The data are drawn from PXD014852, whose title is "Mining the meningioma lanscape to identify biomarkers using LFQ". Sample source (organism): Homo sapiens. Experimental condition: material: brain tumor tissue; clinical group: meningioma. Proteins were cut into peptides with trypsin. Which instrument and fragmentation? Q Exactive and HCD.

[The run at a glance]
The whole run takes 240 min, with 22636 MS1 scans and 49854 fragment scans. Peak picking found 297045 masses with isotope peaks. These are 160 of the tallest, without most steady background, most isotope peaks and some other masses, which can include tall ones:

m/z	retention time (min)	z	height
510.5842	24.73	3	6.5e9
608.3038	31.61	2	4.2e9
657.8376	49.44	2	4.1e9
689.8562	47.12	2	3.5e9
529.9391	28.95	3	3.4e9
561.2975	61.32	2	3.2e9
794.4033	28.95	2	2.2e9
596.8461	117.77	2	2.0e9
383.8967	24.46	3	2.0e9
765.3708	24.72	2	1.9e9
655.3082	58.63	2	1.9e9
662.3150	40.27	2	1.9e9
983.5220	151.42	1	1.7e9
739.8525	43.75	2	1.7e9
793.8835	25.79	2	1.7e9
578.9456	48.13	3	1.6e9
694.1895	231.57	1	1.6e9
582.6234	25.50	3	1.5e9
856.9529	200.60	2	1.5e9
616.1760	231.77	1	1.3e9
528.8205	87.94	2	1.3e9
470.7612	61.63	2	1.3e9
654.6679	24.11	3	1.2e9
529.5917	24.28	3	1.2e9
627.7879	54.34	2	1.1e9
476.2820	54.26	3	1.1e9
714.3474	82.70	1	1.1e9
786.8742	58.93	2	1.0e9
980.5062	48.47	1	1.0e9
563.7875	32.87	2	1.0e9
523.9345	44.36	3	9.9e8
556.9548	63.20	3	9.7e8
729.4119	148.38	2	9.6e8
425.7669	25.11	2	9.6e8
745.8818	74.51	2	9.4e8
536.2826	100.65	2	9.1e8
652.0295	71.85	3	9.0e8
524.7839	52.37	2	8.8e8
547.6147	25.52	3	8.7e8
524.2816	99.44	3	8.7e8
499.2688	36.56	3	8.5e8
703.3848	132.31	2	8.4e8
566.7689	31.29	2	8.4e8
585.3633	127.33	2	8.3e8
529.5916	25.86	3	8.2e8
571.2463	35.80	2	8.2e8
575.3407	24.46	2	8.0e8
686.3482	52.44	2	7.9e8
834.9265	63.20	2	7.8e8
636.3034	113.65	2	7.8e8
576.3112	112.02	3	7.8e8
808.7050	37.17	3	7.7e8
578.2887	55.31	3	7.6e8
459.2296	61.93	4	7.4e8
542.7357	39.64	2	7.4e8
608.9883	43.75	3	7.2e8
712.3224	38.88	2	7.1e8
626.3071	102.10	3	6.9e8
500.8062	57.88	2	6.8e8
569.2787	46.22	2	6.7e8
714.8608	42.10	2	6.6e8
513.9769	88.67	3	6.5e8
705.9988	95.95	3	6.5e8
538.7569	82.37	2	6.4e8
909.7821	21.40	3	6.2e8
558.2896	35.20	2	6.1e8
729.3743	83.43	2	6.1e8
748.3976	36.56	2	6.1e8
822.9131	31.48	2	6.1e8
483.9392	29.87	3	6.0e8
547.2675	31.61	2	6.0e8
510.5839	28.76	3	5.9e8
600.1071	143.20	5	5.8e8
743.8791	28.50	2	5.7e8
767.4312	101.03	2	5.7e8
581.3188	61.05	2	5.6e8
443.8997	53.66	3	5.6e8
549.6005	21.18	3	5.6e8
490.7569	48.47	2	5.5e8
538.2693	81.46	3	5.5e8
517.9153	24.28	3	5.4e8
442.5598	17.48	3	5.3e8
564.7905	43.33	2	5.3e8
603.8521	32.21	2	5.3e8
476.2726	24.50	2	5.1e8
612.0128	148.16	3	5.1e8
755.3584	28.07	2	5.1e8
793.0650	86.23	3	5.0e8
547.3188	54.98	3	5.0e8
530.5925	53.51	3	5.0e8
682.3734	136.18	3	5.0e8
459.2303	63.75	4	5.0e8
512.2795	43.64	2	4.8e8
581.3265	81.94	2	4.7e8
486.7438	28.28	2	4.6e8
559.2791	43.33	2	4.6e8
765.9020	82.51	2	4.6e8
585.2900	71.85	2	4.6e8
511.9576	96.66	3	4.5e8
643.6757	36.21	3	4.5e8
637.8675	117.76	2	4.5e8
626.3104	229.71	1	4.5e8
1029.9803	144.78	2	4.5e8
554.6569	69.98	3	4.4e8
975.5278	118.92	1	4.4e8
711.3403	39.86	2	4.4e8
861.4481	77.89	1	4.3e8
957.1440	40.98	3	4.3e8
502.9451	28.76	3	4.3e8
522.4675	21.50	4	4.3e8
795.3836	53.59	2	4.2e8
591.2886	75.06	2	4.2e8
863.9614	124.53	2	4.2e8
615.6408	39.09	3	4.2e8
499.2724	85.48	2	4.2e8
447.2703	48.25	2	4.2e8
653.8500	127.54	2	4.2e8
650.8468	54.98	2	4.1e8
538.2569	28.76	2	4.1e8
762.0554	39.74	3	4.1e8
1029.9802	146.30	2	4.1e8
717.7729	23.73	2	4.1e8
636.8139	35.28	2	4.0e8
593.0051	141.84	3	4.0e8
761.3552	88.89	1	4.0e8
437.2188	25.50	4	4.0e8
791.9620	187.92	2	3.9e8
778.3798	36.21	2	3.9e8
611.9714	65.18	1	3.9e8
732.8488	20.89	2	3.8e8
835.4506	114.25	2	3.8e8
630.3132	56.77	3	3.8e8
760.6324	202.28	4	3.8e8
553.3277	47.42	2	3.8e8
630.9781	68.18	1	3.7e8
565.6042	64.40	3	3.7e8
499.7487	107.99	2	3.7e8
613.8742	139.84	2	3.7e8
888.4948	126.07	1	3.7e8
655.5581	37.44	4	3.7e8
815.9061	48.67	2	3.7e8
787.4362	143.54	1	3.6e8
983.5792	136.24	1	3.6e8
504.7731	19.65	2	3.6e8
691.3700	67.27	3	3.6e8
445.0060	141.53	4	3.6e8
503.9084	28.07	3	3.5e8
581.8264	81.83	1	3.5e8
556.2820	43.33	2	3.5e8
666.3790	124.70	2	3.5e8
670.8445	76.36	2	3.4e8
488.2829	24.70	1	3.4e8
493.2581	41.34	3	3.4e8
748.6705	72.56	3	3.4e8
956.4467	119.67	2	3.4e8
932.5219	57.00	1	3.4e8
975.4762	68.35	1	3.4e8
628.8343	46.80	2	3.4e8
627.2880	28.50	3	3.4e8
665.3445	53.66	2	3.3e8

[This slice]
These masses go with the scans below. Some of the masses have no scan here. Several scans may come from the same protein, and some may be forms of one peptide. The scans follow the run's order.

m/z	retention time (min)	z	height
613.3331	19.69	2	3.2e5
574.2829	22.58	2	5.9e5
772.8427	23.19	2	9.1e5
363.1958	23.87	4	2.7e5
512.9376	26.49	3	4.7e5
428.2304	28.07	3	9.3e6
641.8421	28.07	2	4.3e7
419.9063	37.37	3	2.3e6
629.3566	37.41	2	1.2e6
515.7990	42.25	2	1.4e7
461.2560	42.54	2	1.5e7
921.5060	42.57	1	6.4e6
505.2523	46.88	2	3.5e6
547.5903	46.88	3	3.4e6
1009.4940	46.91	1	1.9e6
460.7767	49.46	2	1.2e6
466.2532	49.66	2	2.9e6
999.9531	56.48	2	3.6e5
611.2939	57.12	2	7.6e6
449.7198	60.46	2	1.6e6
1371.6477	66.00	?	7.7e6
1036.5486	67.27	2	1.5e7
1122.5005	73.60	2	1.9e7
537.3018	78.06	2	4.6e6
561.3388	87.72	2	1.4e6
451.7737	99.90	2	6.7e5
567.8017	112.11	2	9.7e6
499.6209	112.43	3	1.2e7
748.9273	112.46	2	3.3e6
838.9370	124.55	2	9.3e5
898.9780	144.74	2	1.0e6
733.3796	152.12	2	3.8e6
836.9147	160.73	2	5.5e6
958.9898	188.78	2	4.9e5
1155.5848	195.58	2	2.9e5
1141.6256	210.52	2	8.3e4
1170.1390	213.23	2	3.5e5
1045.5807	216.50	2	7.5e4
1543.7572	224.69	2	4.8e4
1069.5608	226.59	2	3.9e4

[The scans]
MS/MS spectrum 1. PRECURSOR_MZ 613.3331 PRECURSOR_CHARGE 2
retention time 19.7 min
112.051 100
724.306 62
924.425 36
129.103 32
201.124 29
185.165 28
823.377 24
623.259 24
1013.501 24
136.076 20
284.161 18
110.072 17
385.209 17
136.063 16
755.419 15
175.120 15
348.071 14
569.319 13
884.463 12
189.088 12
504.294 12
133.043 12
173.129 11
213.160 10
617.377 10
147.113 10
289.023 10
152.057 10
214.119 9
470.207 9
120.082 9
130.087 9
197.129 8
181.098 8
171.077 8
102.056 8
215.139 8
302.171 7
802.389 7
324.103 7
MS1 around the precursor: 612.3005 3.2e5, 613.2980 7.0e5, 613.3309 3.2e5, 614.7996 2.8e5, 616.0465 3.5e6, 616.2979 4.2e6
Sequence: IVEESVTGVHR - 0.99
What each peak is: 102.056: immonium E; 110.072: immonium H; 175.120: y1; 185.165: a2; 213.160: b2; 569.319: y5; 755.419: y7; 884.463: y8; 1013.501: y9

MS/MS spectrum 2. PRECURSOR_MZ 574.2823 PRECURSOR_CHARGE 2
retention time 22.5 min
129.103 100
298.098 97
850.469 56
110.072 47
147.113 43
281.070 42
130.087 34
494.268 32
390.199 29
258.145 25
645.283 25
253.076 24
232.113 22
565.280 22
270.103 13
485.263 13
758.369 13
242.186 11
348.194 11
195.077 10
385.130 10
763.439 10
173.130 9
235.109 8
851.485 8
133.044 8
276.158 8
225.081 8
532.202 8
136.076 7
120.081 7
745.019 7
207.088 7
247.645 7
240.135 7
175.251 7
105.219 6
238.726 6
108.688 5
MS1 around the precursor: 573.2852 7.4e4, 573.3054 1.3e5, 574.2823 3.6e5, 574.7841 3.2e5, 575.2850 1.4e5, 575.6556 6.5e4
Sequence: C(+57.02)HSFIINEK - 0.99
What each peak is: 110.072: immonium H; 120.081: immonium F; 129.103: y1-18; 130.087: y1-17; 133.044: a1; 147.113: y1; 235.109: internal SF; 258.145: y2-18; 270.103: a2; 276.158: y2; 298.098: b2; 348.194: internal SFI; 385.130: b3; 390.199: y3; 494.268: y8(2+); 532.202: b4; 565.280: p-18(2+); 645.283: b5; 758.369: b6; 763.439: y6; 850.469: y7

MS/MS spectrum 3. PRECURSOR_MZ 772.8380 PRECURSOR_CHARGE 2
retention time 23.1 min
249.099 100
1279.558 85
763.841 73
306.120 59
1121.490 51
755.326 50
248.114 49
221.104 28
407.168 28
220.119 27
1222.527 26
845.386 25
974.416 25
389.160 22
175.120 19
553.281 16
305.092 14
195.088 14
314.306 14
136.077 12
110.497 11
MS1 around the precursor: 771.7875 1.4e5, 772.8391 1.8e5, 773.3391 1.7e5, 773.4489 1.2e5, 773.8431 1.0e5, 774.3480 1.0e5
Sequence: QHGTFEYEYSQR - 0.90
What each peak is: 136.077: immonium Y; 175.120: y1; 195.088: internal HG; 248.114: b2-18; 249.099: b2-17; 306.120: b3-17; 407.168: b4-17; 553.281: y4; 763.841: p-18(2+); 845.386: y6; 974.416: y7; 1121.490: y8; 1222.527: y9; 1279.558: y10

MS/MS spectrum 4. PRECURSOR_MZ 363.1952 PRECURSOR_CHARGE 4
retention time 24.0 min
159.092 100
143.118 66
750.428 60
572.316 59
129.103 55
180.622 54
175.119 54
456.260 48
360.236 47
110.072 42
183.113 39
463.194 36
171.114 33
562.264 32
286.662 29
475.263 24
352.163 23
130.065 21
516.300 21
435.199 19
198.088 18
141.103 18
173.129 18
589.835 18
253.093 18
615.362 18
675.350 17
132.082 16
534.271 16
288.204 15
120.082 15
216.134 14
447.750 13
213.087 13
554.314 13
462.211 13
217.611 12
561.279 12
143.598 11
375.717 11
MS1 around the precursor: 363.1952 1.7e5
Sequence: QVDHVIWPDGKR - 0.90
What each peak is: 110.072: immonium H; 143.598: y2-17(2+); 159.092: y4(3+); 175.119: y1; 180.622: y3(2+); 213.087: internal PD; 253.093: internal DH; 286.662: y5(2+); 352.163: internal VDH; 360.236: y3; 462.211: b4-18; 463.194: b4-17; 475.263: y4; 554.314: y9(2+); 561.279: b5-18; 562.264: b5-17; 572.316: y5; 675.350: b6-17

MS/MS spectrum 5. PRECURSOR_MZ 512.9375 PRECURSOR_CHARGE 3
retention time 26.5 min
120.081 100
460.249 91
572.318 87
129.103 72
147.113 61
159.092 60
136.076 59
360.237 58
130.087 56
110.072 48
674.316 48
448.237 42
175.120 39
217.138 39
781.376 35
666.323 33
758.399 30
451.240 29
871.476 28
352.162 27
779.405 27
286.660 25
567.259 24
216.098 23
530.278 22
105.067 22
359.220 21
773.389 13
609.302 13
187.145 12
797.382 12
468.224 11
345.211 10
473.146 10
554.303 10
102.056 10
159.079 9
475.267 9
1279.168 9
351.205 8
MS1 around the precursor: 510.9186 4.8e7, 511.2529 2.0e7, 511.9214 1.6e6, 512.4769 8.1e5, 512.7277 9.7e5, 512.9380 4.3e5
Against scan 4, the neutral mass is about 87.04 Da heavier. The peaks in common include scan 4's y1, y3, y4, y5, y5(2+) and y9(2+).
Sequence: SQVDHVIWPDGKR - 0.99
What each peak is: 110.072: immonium H; 159.092: immonium W; 175.120: y1; 216.098: b2; 286.660: y5(2+); 352.162: internal VDH; 360.237: y3; 475.267: y4; 554.303: y9(2+); 567.259: b5; 572.318: y5; 666.323: b6; 758.399: y6; 779.405: b7; 871.476: y7

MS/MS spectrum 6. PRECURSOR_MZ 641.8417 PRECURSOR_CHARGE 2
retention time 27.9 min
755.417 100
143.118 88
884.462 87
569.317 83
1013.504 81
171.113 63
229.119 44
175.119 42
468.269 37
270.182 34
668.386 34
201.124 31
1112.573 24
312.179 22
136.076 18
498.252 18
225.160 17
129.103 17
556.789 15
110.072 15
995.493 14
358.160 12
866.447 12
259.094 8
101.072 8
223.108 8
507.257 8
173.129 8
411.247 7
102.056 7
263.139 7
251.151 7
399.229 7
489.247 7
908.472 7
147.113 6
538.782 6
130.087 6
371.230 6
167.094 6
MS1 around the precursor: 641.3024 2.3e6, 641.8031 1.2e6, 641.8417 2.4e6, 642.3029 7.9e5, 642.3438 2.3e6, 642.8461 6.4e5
Against scan 1, this peptide measures about 57.02 Da heavier. Recurring here: that scan's y1, y5, y7, y8 and y9. Moved by the same mass: scan 1's b2 to 270.182 (b3 here).
Sequence: GIVEESVTGVHR - 0.99
What each peak is: 102.056: immonium E; 110.072: immonium H; 143.118: a2; 171.113: b2; 173.129: internal VT-28; 175.119: y1; 201.124: internal VT; 229.119: internal VE; 259.094: internal EE; 270.182: b3; 312.179: y2; 358.160: internal VEE; 371.230: a4; 399.229: b4; 411.247: y3; 468.269: y4; 498.252: y9-18(2+); 507.257: y9(2+); 556.789: y10(2+); 569.317: y5; 668.386: y6; 755.417: y7; 866.447: y8-18; 884.462: y8; 995.493: y9-18; 1013.504: y9; 1112.573: y10

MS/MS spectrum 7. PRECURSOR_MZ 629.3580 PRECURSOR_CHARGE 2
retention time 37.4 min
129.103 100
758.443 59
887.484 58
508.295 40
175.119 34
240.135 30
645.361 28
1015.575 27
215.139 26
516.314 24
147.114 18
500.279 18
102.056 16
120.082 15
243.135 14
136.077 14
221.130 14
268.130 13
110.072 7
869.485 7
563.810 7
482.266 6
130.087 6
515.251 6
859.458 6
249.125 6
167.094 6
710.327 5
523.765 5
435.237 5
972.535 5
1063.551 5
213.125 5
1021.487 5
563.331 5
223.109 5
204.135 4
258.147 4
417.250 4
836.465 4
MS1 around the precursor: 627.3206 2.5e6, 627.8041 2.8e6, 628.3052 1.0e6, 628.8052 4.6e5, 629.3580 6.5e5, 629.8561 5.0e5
Sequence: LEKEIEVLER - 0.99
What each peak is: 102.056: immonium E; 175.119: y1; 215.139: a2; 240.135: internal EK-18; 243.135: b2; 258.147: internal EK; 417.250: y3; 435.237: y7-18(2+); 482.266: b4-18; 500.279: b4; 508.295: y8(2+); 516.314: y4; 563.810: y9-18(2+); 645.361: y5; 758.443: y6; 869.485: y7-18; 887.484: y7; 1015.575: y8

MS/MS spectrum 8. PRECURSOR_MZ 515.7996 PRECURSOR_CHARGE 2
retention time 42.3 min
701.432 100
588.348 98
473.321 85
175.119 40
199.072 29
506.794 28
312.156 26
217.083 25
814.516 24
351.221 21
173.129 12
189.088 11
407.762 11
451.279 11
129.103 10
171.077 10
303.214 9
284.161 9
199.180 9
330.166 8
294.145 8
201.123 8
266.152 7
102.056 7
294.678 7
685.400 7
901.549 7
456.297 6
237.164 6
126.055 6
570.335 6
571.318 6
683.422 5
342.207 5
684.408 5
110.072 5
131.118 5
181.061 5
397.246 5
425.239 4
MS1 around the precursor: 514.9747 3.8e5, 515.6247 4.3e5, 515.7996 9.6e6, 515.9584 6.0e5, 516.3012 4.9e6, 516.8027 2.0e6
Sequence: ESILDGLKR - 0.65 or ESLIDGIKR - 0.30
The sequence fits with Ile and with Leu.
What each peak is (first sequence): 102.056: a1; 173.129: internal SI-28; 175.119: y1; 189.088: a2; 199.072: b2-18; 201.123: internal SI; 217.083: b2; 237.164: y4(2+); 294.678: y5(2+); 303.214: y2; 312.156: b3-18; 330.166: b3; 351.221: y6(2+); 407.762: y7(2+); 425.239: b4-18; 451.279: y8(2+); 456.297: y4-17; 473.321: y4; 506.794: p-18(2+); 570.335: y5-18; 571.318: y5-17; 588.348: y5; 683.422: y6-18; 684.408: y6-17; 701.432: y6; 814.516: y7; 901.549: y8

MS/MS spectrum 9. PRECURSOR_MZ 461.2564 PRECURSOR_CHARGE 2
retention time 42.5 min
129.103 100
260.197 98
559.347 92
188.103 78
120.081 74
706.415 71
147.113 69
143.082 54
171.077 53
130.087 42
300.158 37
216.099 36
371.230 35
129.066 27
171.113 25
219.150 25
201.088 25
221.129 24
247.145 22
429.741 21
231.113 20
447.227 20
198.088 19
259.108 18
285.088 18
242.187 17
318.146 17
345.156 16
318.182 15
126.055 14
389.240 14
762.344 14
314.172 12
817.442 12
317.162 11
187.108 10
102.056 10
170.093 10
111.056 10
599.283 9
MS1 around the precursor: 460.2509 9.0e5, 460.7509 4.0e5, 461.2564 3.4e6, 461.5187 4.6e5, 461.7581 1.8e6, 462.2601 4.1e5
Sequence: NTFVAELK - 0.99
What each peak is: 102.056: immonium E; 120.081: immonium F; 129.103: y1-18; 130.087: y1-17; 147.113: y1; 171.113: internal VA; 188.103: a2; 198.088: b2-18; 201.088: internal AE; 216.099: b2; 219.150: internal FV-28; 242.187: y2-18; 247.145: internal FV; 260.197: y2; 300.158: internal VAE; 314.172: internal AEL; 318.182: internal FVA; 345.156: b3-18; 371.230: y3-18; 389.240: y3; 447.227: internal FVAE; 559.347: y5; 706.415: y6

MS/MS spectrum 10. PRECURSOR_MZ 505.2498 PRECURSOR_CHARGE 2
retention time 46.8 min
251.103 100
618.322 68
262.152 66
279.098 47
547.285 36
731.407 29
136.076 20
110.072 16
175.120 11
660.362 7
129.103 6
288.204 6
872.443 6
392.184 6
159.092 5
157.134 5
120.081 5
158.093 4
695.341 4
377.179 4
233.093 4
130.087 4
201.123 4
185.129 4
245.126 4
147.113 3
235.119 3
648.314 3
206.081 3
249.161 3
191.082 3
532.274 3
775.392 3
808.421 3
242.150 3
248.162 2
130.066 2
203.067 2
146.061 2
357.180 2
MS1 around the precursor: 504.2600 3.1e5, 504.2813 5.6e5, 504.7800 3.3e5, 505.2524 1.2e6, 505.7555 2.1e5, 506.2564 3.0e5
Sequence: DYIAGLDSR - 0.99
What each peak is: 136.076: immonium Y; 157.134: internal IA-28; 158.093: y1-17; 175.120: y1; 185.129: internal IA; 203.067: internal DS; 242.150: internal IAG; 245.126: y2-17; 251.103: a2; 262.152: y2; 279.098: b2; 357.180: internal AGLD; 377.179: y3; 392.184: b3; 547.285: y5; 618.322: y6; 731.407: y7

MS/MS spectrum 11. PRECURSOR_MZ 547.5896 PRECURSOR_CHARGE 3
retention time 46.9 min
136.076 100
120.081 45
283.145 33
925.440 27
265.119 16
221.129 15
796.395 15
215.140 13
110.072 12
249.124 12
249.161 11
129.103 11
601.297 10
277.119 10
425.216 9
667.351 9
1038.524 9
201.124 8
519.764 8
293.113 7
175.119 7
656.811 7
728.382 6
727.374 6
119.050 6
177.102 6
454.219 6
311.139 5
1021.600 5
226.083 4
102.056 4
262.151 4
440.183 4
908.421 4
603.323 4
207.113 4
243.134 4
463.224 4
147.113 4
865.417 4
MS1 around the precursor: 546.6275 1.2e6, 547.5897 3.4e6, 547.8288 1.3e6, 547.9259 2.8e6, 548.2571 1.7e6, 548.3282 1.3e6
Sequence: YFEYIEENKYSR - 0.99
What each peak is: 102.056: immonium E; 120.081: immonium F; 136.076: immonium Y; 175.119: y1; 215.140: internal IE-28; 243.134: internal IE; 249.124: internal FE-28; 262.151: y2; 265.119: internal EY-28; 277.119: internal FE; 283.145: a2; 293.113: internal EY; 311.139: b2; 425.216: y3; 440.183: b3; 454.219: y7-18(2+); 463.224: y7(2+); 519.764: y8(2+); 601.297: y9(2+); 656.811: y10-18(2+); 667.351: y5; 796.395: y6; 908.421: y7-17; 925.440: y7; 1038.524: y8

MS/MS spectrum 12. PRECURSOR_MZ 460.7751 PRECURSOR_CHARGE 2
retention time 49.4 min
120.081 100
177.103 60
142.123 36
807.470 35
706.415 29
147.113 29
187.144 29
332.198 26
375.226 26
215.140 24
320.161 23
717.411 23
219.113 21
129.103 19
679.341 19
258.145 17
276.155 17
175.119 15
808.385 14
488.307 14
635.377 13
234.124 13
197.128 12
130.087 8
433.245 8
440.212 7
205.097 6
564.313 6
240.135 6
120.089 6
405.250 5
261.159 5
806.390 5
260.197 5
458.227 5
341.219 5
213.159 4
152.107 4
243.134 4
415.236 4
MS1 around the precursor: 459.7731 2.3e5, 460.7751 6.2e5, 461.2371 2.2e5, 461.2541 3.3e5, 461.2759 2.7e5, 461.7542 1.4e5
Sequence: ITAFIVEK - 0.99
What each peak is: 120.081: immonium F; 129.103: y1-18; 130.087: y1-17; 147.113: y1; 187.144: a2; 197.128: b2-18; 213.159: internal IV; 215.140: b2; 219.113: internal AF; 258.145: y2-18; 261.159: internal FI; 276.155: y2; 320.161: internal TAF; 332.198: internal AFI; 375.226: y3; 405.250: a4; 415.236: b4-18; 433.245: b4; 488.307: y4; 635.377: y5; 706.415: y6; 807.470: y7

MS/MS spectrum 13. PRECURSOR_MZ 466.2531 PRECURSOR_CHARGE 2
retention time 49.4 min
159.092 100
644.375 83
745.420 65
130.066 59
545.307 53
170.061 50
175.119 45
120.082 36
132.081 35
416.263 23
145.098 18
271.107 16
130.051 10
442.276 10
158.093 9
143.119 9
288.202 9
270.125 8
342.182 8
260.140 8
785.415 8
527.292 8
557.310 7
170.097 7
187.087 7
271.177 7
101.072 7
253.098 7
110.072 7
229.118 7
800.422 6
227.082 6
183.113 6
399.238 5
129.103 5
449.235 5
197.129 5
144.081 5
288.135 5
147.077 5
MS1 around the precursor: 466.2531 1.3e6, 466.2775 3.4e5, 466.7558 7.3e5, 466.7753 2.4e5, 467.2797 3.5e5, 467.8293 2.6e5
Sequence: WTVEQLR - 0.99
What each peak is: 101.072: immonium Q; 158.093: y1-17; 159.092: immonium W; 175.119: y1; 229.118: internal VE; 260.140: a2; 270.125: b2-18; 271.177: y2-17; 288.135: b2; 288.202: y2; 399.238: y3-17; 416.263: y3; 527.292: y4-18; 545.307: y4; 644.375: y5; 745.420: y6

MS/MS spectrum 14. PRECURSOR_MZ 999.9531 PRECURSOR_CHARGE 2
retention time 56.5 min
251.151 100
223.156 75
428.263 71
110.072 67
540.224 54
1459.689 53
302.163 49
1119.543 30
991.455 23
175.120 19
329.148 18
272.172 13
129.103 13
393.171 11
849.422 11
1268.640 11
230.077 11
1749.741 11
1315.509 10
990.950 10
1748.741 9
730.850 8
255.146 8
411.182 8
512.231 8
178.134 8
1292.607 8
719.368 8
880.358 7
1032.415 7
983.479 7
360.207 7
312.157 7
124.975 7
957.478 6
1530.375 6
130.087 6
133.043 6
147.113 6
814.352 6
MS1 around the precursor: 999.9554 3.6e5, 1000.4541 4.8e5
Sequence: HLC(+57.02)EPGADGAETFADGVPR - 0.90
What each peak is: 110.072: immonium H; 133.043: immonium C(cam); 175.120: y1; 223.156: a2; 251.151: b2; 255.146: y2-17; 272.172: y2; 393.171: b3-18; 411.182: b3; 428.263: y4; 512.231: a4; 540.224: b4; 880.358: b8; 990.950: p-18(2+); 991.455: p-18(2+) iso1; 1119.543: y11; 1459.689: y15; 1748.741: y17; 1749.741: y17 iso1

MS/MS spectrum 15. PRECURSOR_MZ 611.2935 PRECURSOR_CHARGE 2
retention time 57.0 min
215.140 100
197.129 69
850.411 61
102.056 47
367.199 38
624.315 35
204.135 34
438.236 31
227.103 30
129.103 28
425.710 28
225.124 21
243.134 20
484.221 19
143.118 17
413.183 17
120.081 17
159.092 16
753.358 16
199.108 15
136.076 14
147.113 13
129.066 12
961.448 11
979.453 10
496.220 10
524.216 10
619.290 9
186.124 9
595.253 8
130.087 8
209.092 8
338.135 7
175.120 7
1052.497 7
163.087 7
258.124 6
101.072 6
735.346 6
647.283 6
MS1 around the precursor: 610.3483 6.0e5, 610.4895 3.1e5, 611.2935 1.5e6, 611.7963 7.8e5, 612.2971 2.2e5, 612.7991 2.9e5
Sequence: EIEPEWAYGK - 0.99
What each peak is: 102.056: a1; 129.103: y1-18; 130.087: y1-17; 136.076: immonium Y; 147.113: y1; 159.092: immonium W; 186.124: y2-18; 199.108: internal EP-28; 204.135: y2; 209.092: internal EP-18; 215.140: a2; 225.124: b2-18; 227.103: internal EP; 243.134: b2; 258.124: internal WA; 367.199: y3; 413.183: internal PEW; 425.710: y7(2+); 438.236: y4; 484.221: internal PEWA; 624.315: y5; 647.283: internal PEWAY; 735.346: y6-18; 753.358: y6; 850.411: y7; 961.448: y8-18; 979.453: y8

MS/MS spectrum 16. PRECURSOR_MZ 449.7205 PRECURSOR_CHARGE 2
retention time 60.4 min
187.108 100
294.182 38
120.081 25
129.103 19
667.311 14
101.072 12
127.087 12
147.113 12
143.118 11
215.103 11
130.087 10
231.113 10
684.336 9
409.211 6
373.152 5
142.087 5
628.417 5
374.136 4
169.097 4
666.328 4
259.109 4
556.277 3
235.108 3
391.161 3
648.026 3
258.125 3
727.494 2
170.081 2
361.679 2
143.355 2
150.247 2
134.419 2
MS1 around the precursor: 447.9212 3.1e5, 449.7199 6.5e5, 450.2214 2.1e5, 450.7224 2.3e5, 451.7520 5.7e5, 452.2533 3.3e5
Sequence: DVQFDFK - 0.99
What each peak is: 101.072: immonium Q; 120.081: immonium F; 129.103: y1-18; 130.087: y1-17; 147.113: y1; 187.108: a2; 215.103: b2; 294.182: y2; 391.161: internal QFD; 409.211: y3; 556.277: y4; 666.328: y5-18; 667.311: y5-17; 684.336: y5

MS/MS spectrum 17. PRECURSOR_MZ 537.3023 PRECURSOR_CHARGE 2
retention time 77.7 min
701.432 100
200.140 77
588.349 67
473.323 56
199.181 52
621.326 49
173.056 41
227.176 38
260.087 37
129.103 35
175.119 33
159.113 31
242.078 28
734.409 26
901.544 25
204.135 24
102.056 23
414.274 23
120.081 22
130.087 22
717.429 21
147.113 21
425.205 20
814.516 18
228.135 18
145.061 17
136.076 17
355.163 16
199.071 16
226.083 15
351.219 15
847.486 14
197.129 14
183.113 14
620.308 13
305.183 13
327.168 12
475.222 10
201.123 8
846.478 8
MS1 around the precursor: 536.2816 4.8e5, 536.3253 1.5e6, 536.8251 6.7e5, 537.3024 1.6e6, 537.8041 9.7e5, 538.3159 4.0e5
Sequence: (+43.01)-ESLIDGIKR - 0.45 or (+43.01)-ESILDGLKR - 0.45
The sequence fits with Ile and with Leu.
What each peak is (first sequence): 102.056: immonium E; 145.061: a1; 173.056: b1; 175.119: y1; 183.113: internal SL-18; 199.181: internal LI-28; 201.123: internal SL; 227.176: internal LI; 242.078: b2-18; 260.087: b2; 351.219: y6(2+); 355.163: b3-18; 473.323: y4; 588.349: y5; 701.432: y6; 814.516: y7; 901.544: y8

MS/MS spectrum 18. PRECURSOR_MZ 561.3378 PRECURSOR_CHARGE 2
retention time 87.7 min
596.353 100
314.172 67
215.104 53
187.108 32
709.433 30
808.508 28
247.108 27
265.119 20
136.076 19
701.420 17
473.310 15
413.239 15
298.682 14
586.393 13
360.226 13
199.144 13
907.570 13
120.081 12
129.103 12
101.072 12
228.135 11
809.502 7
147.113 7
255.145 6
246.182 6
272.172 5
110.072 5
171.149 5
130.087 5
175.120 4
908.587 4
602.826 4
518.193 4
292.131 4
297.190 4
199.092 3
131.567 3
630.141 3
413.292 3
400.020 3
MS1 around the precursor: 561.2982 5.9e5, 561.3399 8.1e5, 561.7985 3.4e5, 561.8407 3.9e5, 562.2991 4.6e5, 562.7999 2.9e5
Sequence: DVVVIPAGVPR - 0.99
What each peak is: 171.149: internal VV-28; 175.120: y1; 187.108: a2; 199.144: internal VV; 215.104: b2; 228.135: internal AGV; 255.145: y2-17; 272.172: y2; 298.682: y6(2+); 314.172: b3; 413.239: b4; 596.353: y6; 709.433: y7; 808.508: y8; 907.570: y9

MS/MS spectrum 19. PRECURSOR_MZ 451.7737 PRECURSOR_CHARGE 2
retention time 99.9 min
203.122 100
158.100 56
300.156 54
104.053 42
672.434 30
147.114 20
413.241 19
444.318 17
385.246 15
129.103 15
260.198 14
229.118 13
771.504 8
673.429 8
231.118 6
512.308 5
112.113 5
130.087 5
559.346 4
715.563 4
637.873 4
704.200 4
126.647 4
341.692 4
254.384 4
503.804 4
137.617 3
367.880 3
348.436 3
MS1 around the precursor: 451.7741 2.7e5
Sequence: MVLDALIK - 0.98
What each peak is: 104.053: immonium M; 129.103: y1-18; 130.087: y1-17; 147.114: y1; 203.122: a2; 229.118: internal LD; 231.118: b2; 260.198: y2; 300.156: internal LDA; 413.241: internal LDAL; 444.318: y4; 559.346: y5; 672.434: y6; 771.504: y7

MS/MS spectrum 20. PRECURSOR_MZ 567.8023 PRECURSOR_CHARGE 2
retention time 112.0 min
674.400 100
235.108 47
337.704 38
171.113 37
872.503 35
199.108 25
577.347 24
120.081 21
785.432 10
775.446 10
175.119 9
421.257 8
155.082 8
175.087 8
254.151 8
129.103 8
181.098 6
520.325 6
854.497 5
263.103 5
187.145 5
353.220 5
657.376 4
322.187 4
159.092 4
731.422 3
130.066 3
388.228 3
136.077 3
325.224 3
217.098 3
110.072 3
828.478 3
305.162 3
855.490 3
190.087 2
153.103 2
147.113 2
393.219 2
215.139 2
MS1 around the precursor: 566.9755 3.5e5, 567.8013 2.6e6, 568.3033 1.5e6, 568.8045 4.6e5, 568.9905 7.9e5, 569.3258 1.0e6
Sequence: DFPTPGVVFR - 0.99
What each peak is: 120.081: immonium F; 155.082: internal PG; 171.113: internal PT-28; 175.119: y1; 181.098: internal PT-18; 199.108: internal PT; 235.108: a2; 254.151: internal PGV; 263.103: b2; 305.162: y2-17; 322.187: y2; 337.704: y6(2+); 353.220: internal PGVV; 388.228: y7(2+); 421.257: y3; 520.325: y4; 577.347: y5; 657.376: y6-17; 674.400: y6; 775.446: y7; 854.497: y8-18; 872.503: y8

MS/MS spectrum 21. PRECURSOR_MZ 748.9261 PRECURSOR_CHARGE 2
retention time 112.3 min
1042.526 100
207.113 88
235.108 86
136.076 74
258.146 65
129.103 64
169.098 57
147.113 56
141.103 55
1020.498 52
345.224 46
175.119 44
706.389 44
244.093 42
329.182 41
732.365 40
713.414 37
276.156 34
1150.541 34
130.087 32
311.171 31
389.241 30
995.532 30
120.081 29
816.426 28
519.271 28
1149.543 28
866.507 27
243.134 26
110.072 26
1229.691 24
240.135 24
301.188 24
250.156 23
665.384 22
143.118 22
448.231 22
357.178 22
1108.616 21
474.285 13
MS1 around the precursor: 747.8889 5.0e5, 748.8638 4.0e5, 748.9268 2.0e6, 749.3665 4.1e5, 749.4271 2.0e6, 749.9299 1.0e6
Sequence: APVGGHILSYLLEK - 0.99
What each peak is: 110.072: immonium H; 129.103: y1-18; 130.087: y1-17; 136.076: immonium Y; 141.103: a2; 147.113: y1; 169.098: b2; 250.156: b3-18; 258.146: y2-18; 276.156: y2; 311.171: internal PVGG; 389.241: y3; 448.231: internal PVGGH; 519.271: b6; 665.384: y5; 713.414: y13(2+); 995.532: b10; 1108.616: b11; 1229.691: y11

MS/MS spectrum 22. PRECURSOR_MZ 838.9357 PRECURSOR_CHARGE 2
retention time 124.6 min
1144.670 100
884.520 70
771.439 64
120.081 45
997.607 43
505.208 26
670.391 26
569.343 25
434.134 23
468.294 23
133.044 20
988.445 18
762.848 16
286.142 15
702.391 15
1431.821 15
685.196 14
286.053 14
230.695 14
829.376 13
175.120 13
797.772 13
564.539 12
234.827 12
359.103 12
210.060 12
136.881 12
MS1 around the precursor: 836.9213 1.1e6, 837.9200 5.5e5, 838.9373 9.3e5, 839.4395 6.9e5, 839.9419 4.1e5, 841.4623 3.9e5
Sequence: C(+57.02)SEGVFLLTTTPRPV - 0.99
What each peak is: 120.081: immonium F; 133.044: a1; 286.142: internal EGV; 359.103: b3-18; 434.134: b4; 468.294: y4; 569.343: y5; 670.391: y6; 771.439: y7; 884.520: y8; 997.607: y9; 1144.670: y10

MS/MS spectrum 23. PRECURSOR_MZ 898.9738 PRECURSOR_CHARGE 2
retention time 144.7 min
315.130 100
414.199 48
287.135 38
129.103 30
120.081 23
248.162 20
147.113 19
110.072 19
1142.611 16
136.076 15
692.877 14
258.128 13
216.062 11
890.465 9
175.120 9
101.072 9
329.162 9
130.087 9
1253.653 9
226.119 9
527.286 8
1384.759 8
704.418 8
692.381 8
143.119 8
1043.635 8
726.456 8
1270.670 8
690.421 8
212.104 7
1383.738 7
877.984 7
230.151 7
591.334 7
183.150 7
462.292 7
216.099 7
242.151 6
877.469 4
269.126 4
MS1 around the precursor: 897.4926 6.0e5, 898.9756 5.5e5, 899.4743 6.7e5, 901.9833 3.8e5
Sequence: (+43.01)-GDVVLQSDHVIETLTK - 0.90
What each peak is: 101.072: immonium Q; 110.072: immonium H; 129.103: y1-18; 130.087: y1-17; 147.113: y1; 216.062: b2; 216.099: internal QS; 230.151: y2-18; 242.151: internal LQ; 248.162: y2; 287.135: a3; 315.130: b3; 414.199: b4; 462.292: y4; 527.286: b5; 591.334: y5; 692.381: y12(2+); 704.418: y6; 890.465: p-17(2+); 1142.611: y10; 1253.653: y11-17; 1270.670: y11; 1383.738: y12

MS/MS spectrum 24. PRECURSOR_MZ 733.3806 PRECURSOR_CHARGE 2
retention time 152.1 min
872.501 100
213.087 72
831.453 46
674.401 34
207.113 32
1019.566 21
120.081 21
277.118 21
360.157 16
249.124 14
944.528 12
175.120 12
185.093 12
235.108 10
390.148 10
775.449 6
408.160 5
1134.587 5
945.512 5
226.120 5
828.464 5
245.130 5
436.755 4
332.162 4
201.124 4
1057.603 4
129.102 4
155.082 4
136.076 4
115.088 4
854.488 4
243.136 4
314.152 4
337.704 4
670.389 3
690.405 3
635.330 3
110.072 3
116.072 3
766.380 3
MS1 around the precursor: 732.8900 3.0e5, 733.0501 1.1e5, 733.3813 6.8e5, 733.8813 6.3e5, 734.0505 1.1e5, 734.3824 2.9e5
Relative to scan 20, this peptide measures about 331.16 Da heavier. The peaks in common include scan 20's y1, y6, y6(2+), y7 and y8.
Sequence: SFPDFPTPGVVFR - 0.99
What each peak is: 120.081: immonium F; 155.082: internal PG; 175.120: y1; 185.093: internal PD-28; 207.113: a2; 213.087: internal PD; 235.108: b2; 245.130: internal FP; 314.152: b3-18; 332.162: b3; 337.704: y6(2+); 360.157: internal FPD; 436.755: y8(2+); 674.401: y6; 775.449: y7; 854.488: y8-18; 872.501: y8; 1019.566: y9

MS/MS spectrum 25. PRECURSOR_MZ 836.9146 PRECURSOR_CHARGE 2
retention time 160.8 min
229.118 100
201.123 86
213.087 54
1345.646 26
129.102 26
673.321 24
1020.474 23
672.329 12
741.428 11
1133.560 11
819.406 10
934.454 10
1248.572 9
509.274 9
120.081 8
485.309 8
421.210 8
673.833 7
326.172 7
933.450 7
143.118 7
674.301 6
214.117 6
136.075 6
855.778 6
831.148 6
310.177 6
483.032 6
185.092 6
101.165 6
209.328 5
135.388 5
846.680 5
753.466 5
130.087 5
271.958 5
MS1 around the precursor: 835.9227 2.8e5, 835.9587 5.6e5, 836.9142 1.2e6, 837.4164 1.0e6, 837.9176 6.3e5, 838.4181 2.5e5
Sequence: DLVPDLSNFYAQYK - 0.99
What each peak is: 120.081: immonium F; 129.102: y1-18; 130.087: y1-17; 136.075: immonium Y; 185.092: internal PD-28; 201.123: a2; 213.087: internal PD; 229.118: b2; 310.177: y2; 326.172: internal PDL; 421.210: y3-17; 509.274: y4; 672.329: y5; 673.321: y11(2+); 819.406: y6; 933.450: y7; 1020.474: y8; 1133.560: y9; 1248.572: y10; 1345.646: y11

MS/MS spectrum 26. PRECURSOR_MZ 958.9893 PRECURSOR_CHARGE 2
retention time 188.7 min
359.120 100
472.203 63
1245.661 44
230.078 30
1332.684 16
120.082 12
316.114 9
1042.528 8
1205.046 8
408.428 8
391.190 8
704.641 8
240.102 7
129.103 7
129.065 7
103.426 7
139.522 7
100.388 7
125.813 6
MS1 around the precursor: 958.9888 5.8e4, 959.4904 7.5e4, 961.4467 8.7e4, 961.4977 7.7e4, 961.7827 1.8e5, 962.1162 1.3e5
Sequence: (+43.01)-GEELLSPLNLEQAAYAR - 0.40
What each peak is: 230.078: b2; 359.120: b3; 472.203: b4; 1245.661: y11; 1332.684: y12

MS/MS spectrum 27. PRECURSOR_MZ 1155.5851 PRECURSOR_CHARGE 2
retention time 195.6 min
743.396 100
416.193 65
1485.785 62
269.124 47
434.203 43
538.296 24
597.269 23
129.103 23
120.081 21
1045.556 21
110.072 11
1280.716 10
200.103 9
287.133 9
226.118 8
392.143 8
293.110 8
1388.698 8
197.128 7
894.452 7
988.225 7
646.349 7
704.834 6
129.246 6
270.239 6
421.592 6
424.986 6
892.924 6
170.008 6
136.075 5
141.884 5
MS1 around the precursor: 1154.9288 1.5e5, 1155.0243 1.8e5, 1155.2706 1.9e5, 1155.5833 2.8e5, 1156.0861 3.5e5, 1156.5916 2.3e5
Sequence: (+43.01)-GVSFYEVPPHLFAVADTVYR - 0.40
What each peak is: 110.072: immonium H; 120.081: immonium F; 136.075: immonium Y; 197.128: internal VP; 200.103: b2; 269.124: b3-18; 287.133: b3; 416.193: b4-18; 434.203: b4; 538.296: y4; 597.269: b5; 646.349: y11(2+); 743.396: y13(2+); 894.452: y8; 1485.785: y13

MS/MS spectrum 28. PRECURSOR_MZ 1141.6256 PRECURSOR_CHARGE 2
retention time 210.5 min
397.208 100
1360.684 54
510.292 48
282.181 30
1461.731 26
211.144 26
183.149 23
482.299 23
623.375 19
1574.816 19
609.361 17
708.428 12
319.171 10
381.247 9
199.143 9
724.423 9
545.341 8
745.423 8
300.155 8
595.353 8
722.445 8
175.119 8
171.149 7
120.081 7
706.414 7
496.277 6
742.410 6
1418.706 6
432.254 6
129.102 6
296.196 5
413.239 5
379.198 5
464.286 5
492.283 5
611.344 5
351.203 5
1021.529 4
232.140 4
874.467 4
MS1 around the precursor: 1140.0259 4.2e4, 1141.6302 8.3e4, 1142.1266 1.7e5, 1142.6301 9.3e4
Sequence: VVPLADIITPNQFEAELLSGR - 0.99
What each peak is: 120.081: immonium F; 171.149: a2; 175.119: y1; 199.143: b2; 232.140: y2; 282.181: internal PLA; 296.196: b3; 300.155: internal LAD; 319.171: y3; 381.247: internal VPLA; 397.208: internal PLAD; 413.239: internal LADI; 432.254: y4; 510.292: internal PLADI; 545.341: y5; 623.375: internal PLADII; 708.428: b7; 745.423: y7; 874.467: y8; 1021.529: y9; 1360.684: y12; 1461.731: y13; 1574.816: y14

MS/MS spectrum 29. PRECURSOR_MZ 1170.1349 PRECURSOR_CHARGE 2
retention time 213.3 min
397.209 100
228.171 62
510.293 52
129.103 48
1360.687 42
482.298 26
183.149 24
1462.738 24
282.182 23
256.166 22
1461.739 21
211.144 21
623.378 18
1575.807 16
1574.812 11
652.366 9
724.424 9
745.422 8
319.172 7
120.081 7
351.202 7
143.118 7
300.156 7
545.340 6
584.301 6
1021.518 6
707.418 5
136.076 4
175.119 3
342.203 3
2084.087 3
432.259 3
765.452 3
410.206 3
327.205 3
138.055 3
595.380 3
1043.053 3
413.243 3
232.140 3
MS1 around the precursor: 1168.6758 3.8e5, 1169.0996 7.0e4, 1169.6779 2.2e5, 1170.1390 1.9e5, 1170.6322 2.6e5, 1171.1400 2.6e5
Compared with scan 28, this peptide measures about 57.02 Da heavier. The peaks in common include that scan's y3, y4, y5, y7, y9, y12, y13 and y14. Moved by the same mass: that scan's b2 to 256.166, b7 to 765.452.
Sequence: (+57.02)-VVPLADIITPNQFEAELLSGR - 0.70
What each peak is: 120.081: immonium F; 129.103: a1; 175.119: y1; 183.149: internal PL-28; 211.144: internal PL; 228.171: a2; 232.140: y2; 256.166: b2; 282.182: internal PLA; 300.156: internal LAD; 319.172: y3; 342.203: internal DII; 397.209: internal PLAD; 432.259: y4; 510.293: internal PLADI; 545.340: y5; 623.378: internal PLADII; 652.366: b6; 745.422: y7; 765.452: b7; 1021.518: y9; 1360.687: y12; 1461.739: y13; 1462.738: y13 iso1; 1574.812: y14; 1575.807: y14 iso1; 2084.087: y19

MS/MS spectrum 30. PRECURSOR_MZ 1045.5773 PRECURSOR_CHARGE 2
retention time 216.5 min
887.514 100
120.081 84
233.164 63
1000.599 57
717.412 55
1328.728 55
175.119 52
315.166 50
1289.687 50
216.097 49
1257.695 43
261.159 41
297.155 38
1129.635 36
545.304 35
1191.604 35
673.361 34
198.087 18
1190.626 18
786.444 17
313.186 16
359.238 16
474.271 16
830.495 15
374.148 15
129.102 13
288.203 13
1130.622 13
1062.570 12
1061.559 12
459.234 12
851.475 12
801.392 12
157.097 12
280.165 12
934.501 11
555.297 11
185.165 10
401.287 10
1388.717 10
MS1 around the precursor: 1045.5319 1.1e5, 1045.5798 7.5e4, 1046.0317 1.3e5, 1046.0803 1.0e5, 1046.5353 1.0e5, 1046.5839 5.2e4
Sequence: FLFGPSLAQELGLGC(+57.02)VLIR - 0.99
What each peak is: 120.081: immonium F; 175.119: y1; 233.164: a2; 261.159: b2; 288.203: y2; 313.186: internal LAQ; 401.287: y3; 717.412: y6; 830.495: y7; 887.514: y8; 1000.599: y9; 1129.635: y10; 1257.695: y11; 1328.728: y12

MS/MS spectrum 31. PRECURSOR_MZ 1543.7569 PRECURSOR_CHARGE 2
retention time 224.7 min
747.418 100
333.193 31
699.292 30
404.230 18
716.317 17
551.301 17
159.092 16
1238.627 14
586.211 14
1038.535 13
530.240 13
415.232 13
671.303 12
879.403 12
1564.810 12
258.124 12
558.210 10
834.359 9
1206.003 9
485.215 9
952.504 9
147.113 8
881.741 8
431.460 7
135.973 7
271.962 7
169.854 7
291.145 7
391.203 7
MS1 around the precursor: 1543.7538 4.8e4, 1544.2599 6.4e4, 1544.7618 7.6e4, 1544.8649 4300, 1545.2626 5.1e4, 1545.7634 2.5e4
Sequence: WAAC(+57.02)NIYSTLNEVAAALAESGFPVFAWK - 0.90
What each peak is: 147.113: y1; 159.092: immonium W; 258.124: b2; 333.193: y2; 404.230: y3; 415.232: internal PVFA; 551.301: y4; 586.211: b5-17; 699.292: b6-17; 716.317: b6; 747.418: y6; 1038.535: y9; 1238.627: y11; 1564.810: y15

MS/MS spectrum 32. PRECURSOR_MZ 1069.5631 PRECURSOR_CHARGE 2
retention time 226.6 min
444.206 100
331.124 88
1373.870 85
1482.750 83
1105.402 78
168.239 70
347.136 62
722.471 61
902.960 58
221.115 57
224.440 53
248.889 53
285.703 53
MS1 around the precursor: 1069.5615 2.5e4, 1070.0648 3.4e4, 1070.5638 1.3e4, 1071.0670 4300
Sequence: DTNLVLNLFQSLLDEFTR - 0.60
What each peak is: 331.124: b3; 444.206: b4; 1482.750: y12

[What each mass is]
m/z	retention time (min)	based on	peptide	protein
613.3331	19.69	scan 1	IVEESVTGVHR	AHCYL2 (or a close relative)
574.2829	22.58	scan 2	C(+57.02)HSFIINEK	EIF3CL (or a close relative)
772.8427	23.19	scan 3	QHGTFEYEYSQR	SFPQ
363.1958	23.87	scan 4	QVDHVIWPDGKR	AHCYL2 (or a close relative)
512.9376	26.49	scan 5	SQVDHVIWPDGKR	AHCYL2 (or a close relative)
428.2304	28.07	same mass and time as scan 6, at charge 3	GIVEESVTGVHR	AHCYL2 (or a close relative)
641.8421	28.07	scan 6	GIVEESVTGVHR	AHCYL2 (or a close relative)
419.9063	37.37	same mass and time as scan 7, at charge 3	LEKEIEVLER	PALM
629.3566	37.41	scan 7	LEKEIEVLER	PALM
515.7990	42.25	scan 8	ESILDGLKR (I or L uncertain)	AHCYL2 (or a close relative)
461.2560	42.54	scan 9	NTFVAELK	MDH2
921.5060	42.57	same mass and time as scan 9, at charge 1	NTFVAELK	MDH2
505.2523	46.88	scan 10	DYIAGLDSR	APRT
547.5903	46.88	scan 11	YFEYIEENKYSR	HNRNPU
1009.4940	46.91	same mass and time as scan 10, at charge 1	DYIAGLDSR	APRT
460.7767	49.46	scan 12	ITAFIVEK	IVD
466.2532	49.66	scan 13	WTVEQLR	FKBP3
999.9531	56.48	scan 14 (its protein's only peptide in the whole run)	HLC(+57.02)EPGADGAETFADGVPR	CHD5 (or a close relative) (rests on one peptide)
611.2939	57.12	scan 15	EIEPEWAYGK	FKBP3
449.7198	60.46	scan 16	DVQFDFK	MYO1C
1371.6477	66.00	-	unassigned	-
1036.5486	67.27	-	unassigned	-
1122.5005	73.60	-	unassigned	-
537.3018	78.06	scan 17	(+43.01)-ESLIDGIKR (I or L uncertain)	AHCYL2 (or a close relative)
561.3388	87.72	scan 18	DVVVIPAGVPR	MDH2
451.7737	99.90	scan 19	MVLDALIK	SDHB
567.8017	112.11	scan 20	DFPTPGVVFR	APRT
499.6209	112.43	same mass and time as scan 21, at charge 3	APVGGHILSYLLEK	MYO1C
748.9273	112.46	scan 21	APVGGHILSYLLEK	MYO1C
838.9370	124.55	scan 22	C(+57.02)SEGVFLLTTTPRPV	SFPQ
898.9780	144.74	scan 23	(+43.01)-GDVVLQSDHVIETLTK	MYO1C
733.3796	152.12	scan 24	SFPDFPTPGVVFR	APRT
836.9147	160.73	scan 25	DLVPDLSNFYAQYK	SDHB
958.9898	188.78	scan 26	(+43.01)-GEELLSPLNLEQAAYAR (only a guess)	MYO1C, if the peptide is right
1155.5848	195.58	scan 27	(+43.01)-GVSFYEVPPHLFAVADTVYR (only a guess)	MYO1C, if the peptide is right
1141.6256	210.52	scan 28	VVPLADIITPNQFEAELLSGR	PDXK
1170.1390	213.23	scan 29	(+57.02)-VVPLADIITPNQFEAELLSGR (uncertain)	PDXK, if the peptide is right
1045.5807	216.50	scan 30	FLFGPSLAQELGLGC(+57.02)VLIR	APRT
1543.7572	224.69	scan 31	WAAC(+57.02)NIYSTLNEVAAALAESGFPVFAWK	AHCYL2
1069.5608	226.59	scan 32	DTNLVLNLFQSLLDEFTR (uncertain)	MYO9B, if the peptide is right

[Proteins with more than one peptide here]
- Scans 1, 4, 5, 6, 8, 17 and 31: 7 peptides of Adenosylhomocysteinase 3 (AHCYL2, Q96HN2). These scans cover residues 255-282, 331-342, 376-384 and 502-514 of its 611 residues. 6 of the peptides could also come from a close relative.
- Scans 3 and 22: 2 peptides of Splicing factor, proline- and glutamine-rich (SFPQ, P23246). These scans cover residues 431-445 and 482-493 of its 707 residues.
- Scans 9 and 18: 2 peptides of Malate dehydrogenase, mitochondrial (MDH2, P40926). These scans cover residues 94-104 and 178-185 of its 338 residues.
- Scans 10, 20, 24 and 30: 4 peptides of Adenine phosphoribosyltransferase (APRT, P07741). These scans cover residues 15-27, 59-67 and 69-87 of its 180 residues.
- Scans 13 and 15: 2 peptides of Peptidyl-prolyl cis-trans isomerase FKBP3 (FKBP3, Q00688). These scans cover residues 10-16 and 191-200 of its 224 residues.
- Scans 16, 21 and 23: 3 peptides of Unconventional myosin-Ic (MYO1C, O00159). These scans cover residues 203-209, 211-224 and 990-1005 of its 1063 residues. Scans 26 and 27 may belong here too.
- Scans 19 and 25: 2 peptides of Succinate dehydrogenase [ubiquinone] iron-sulfur subunit, mitochondrial (SDHB, P21912). These scans cover residues 71-78 and 138-151 of its 280 residues.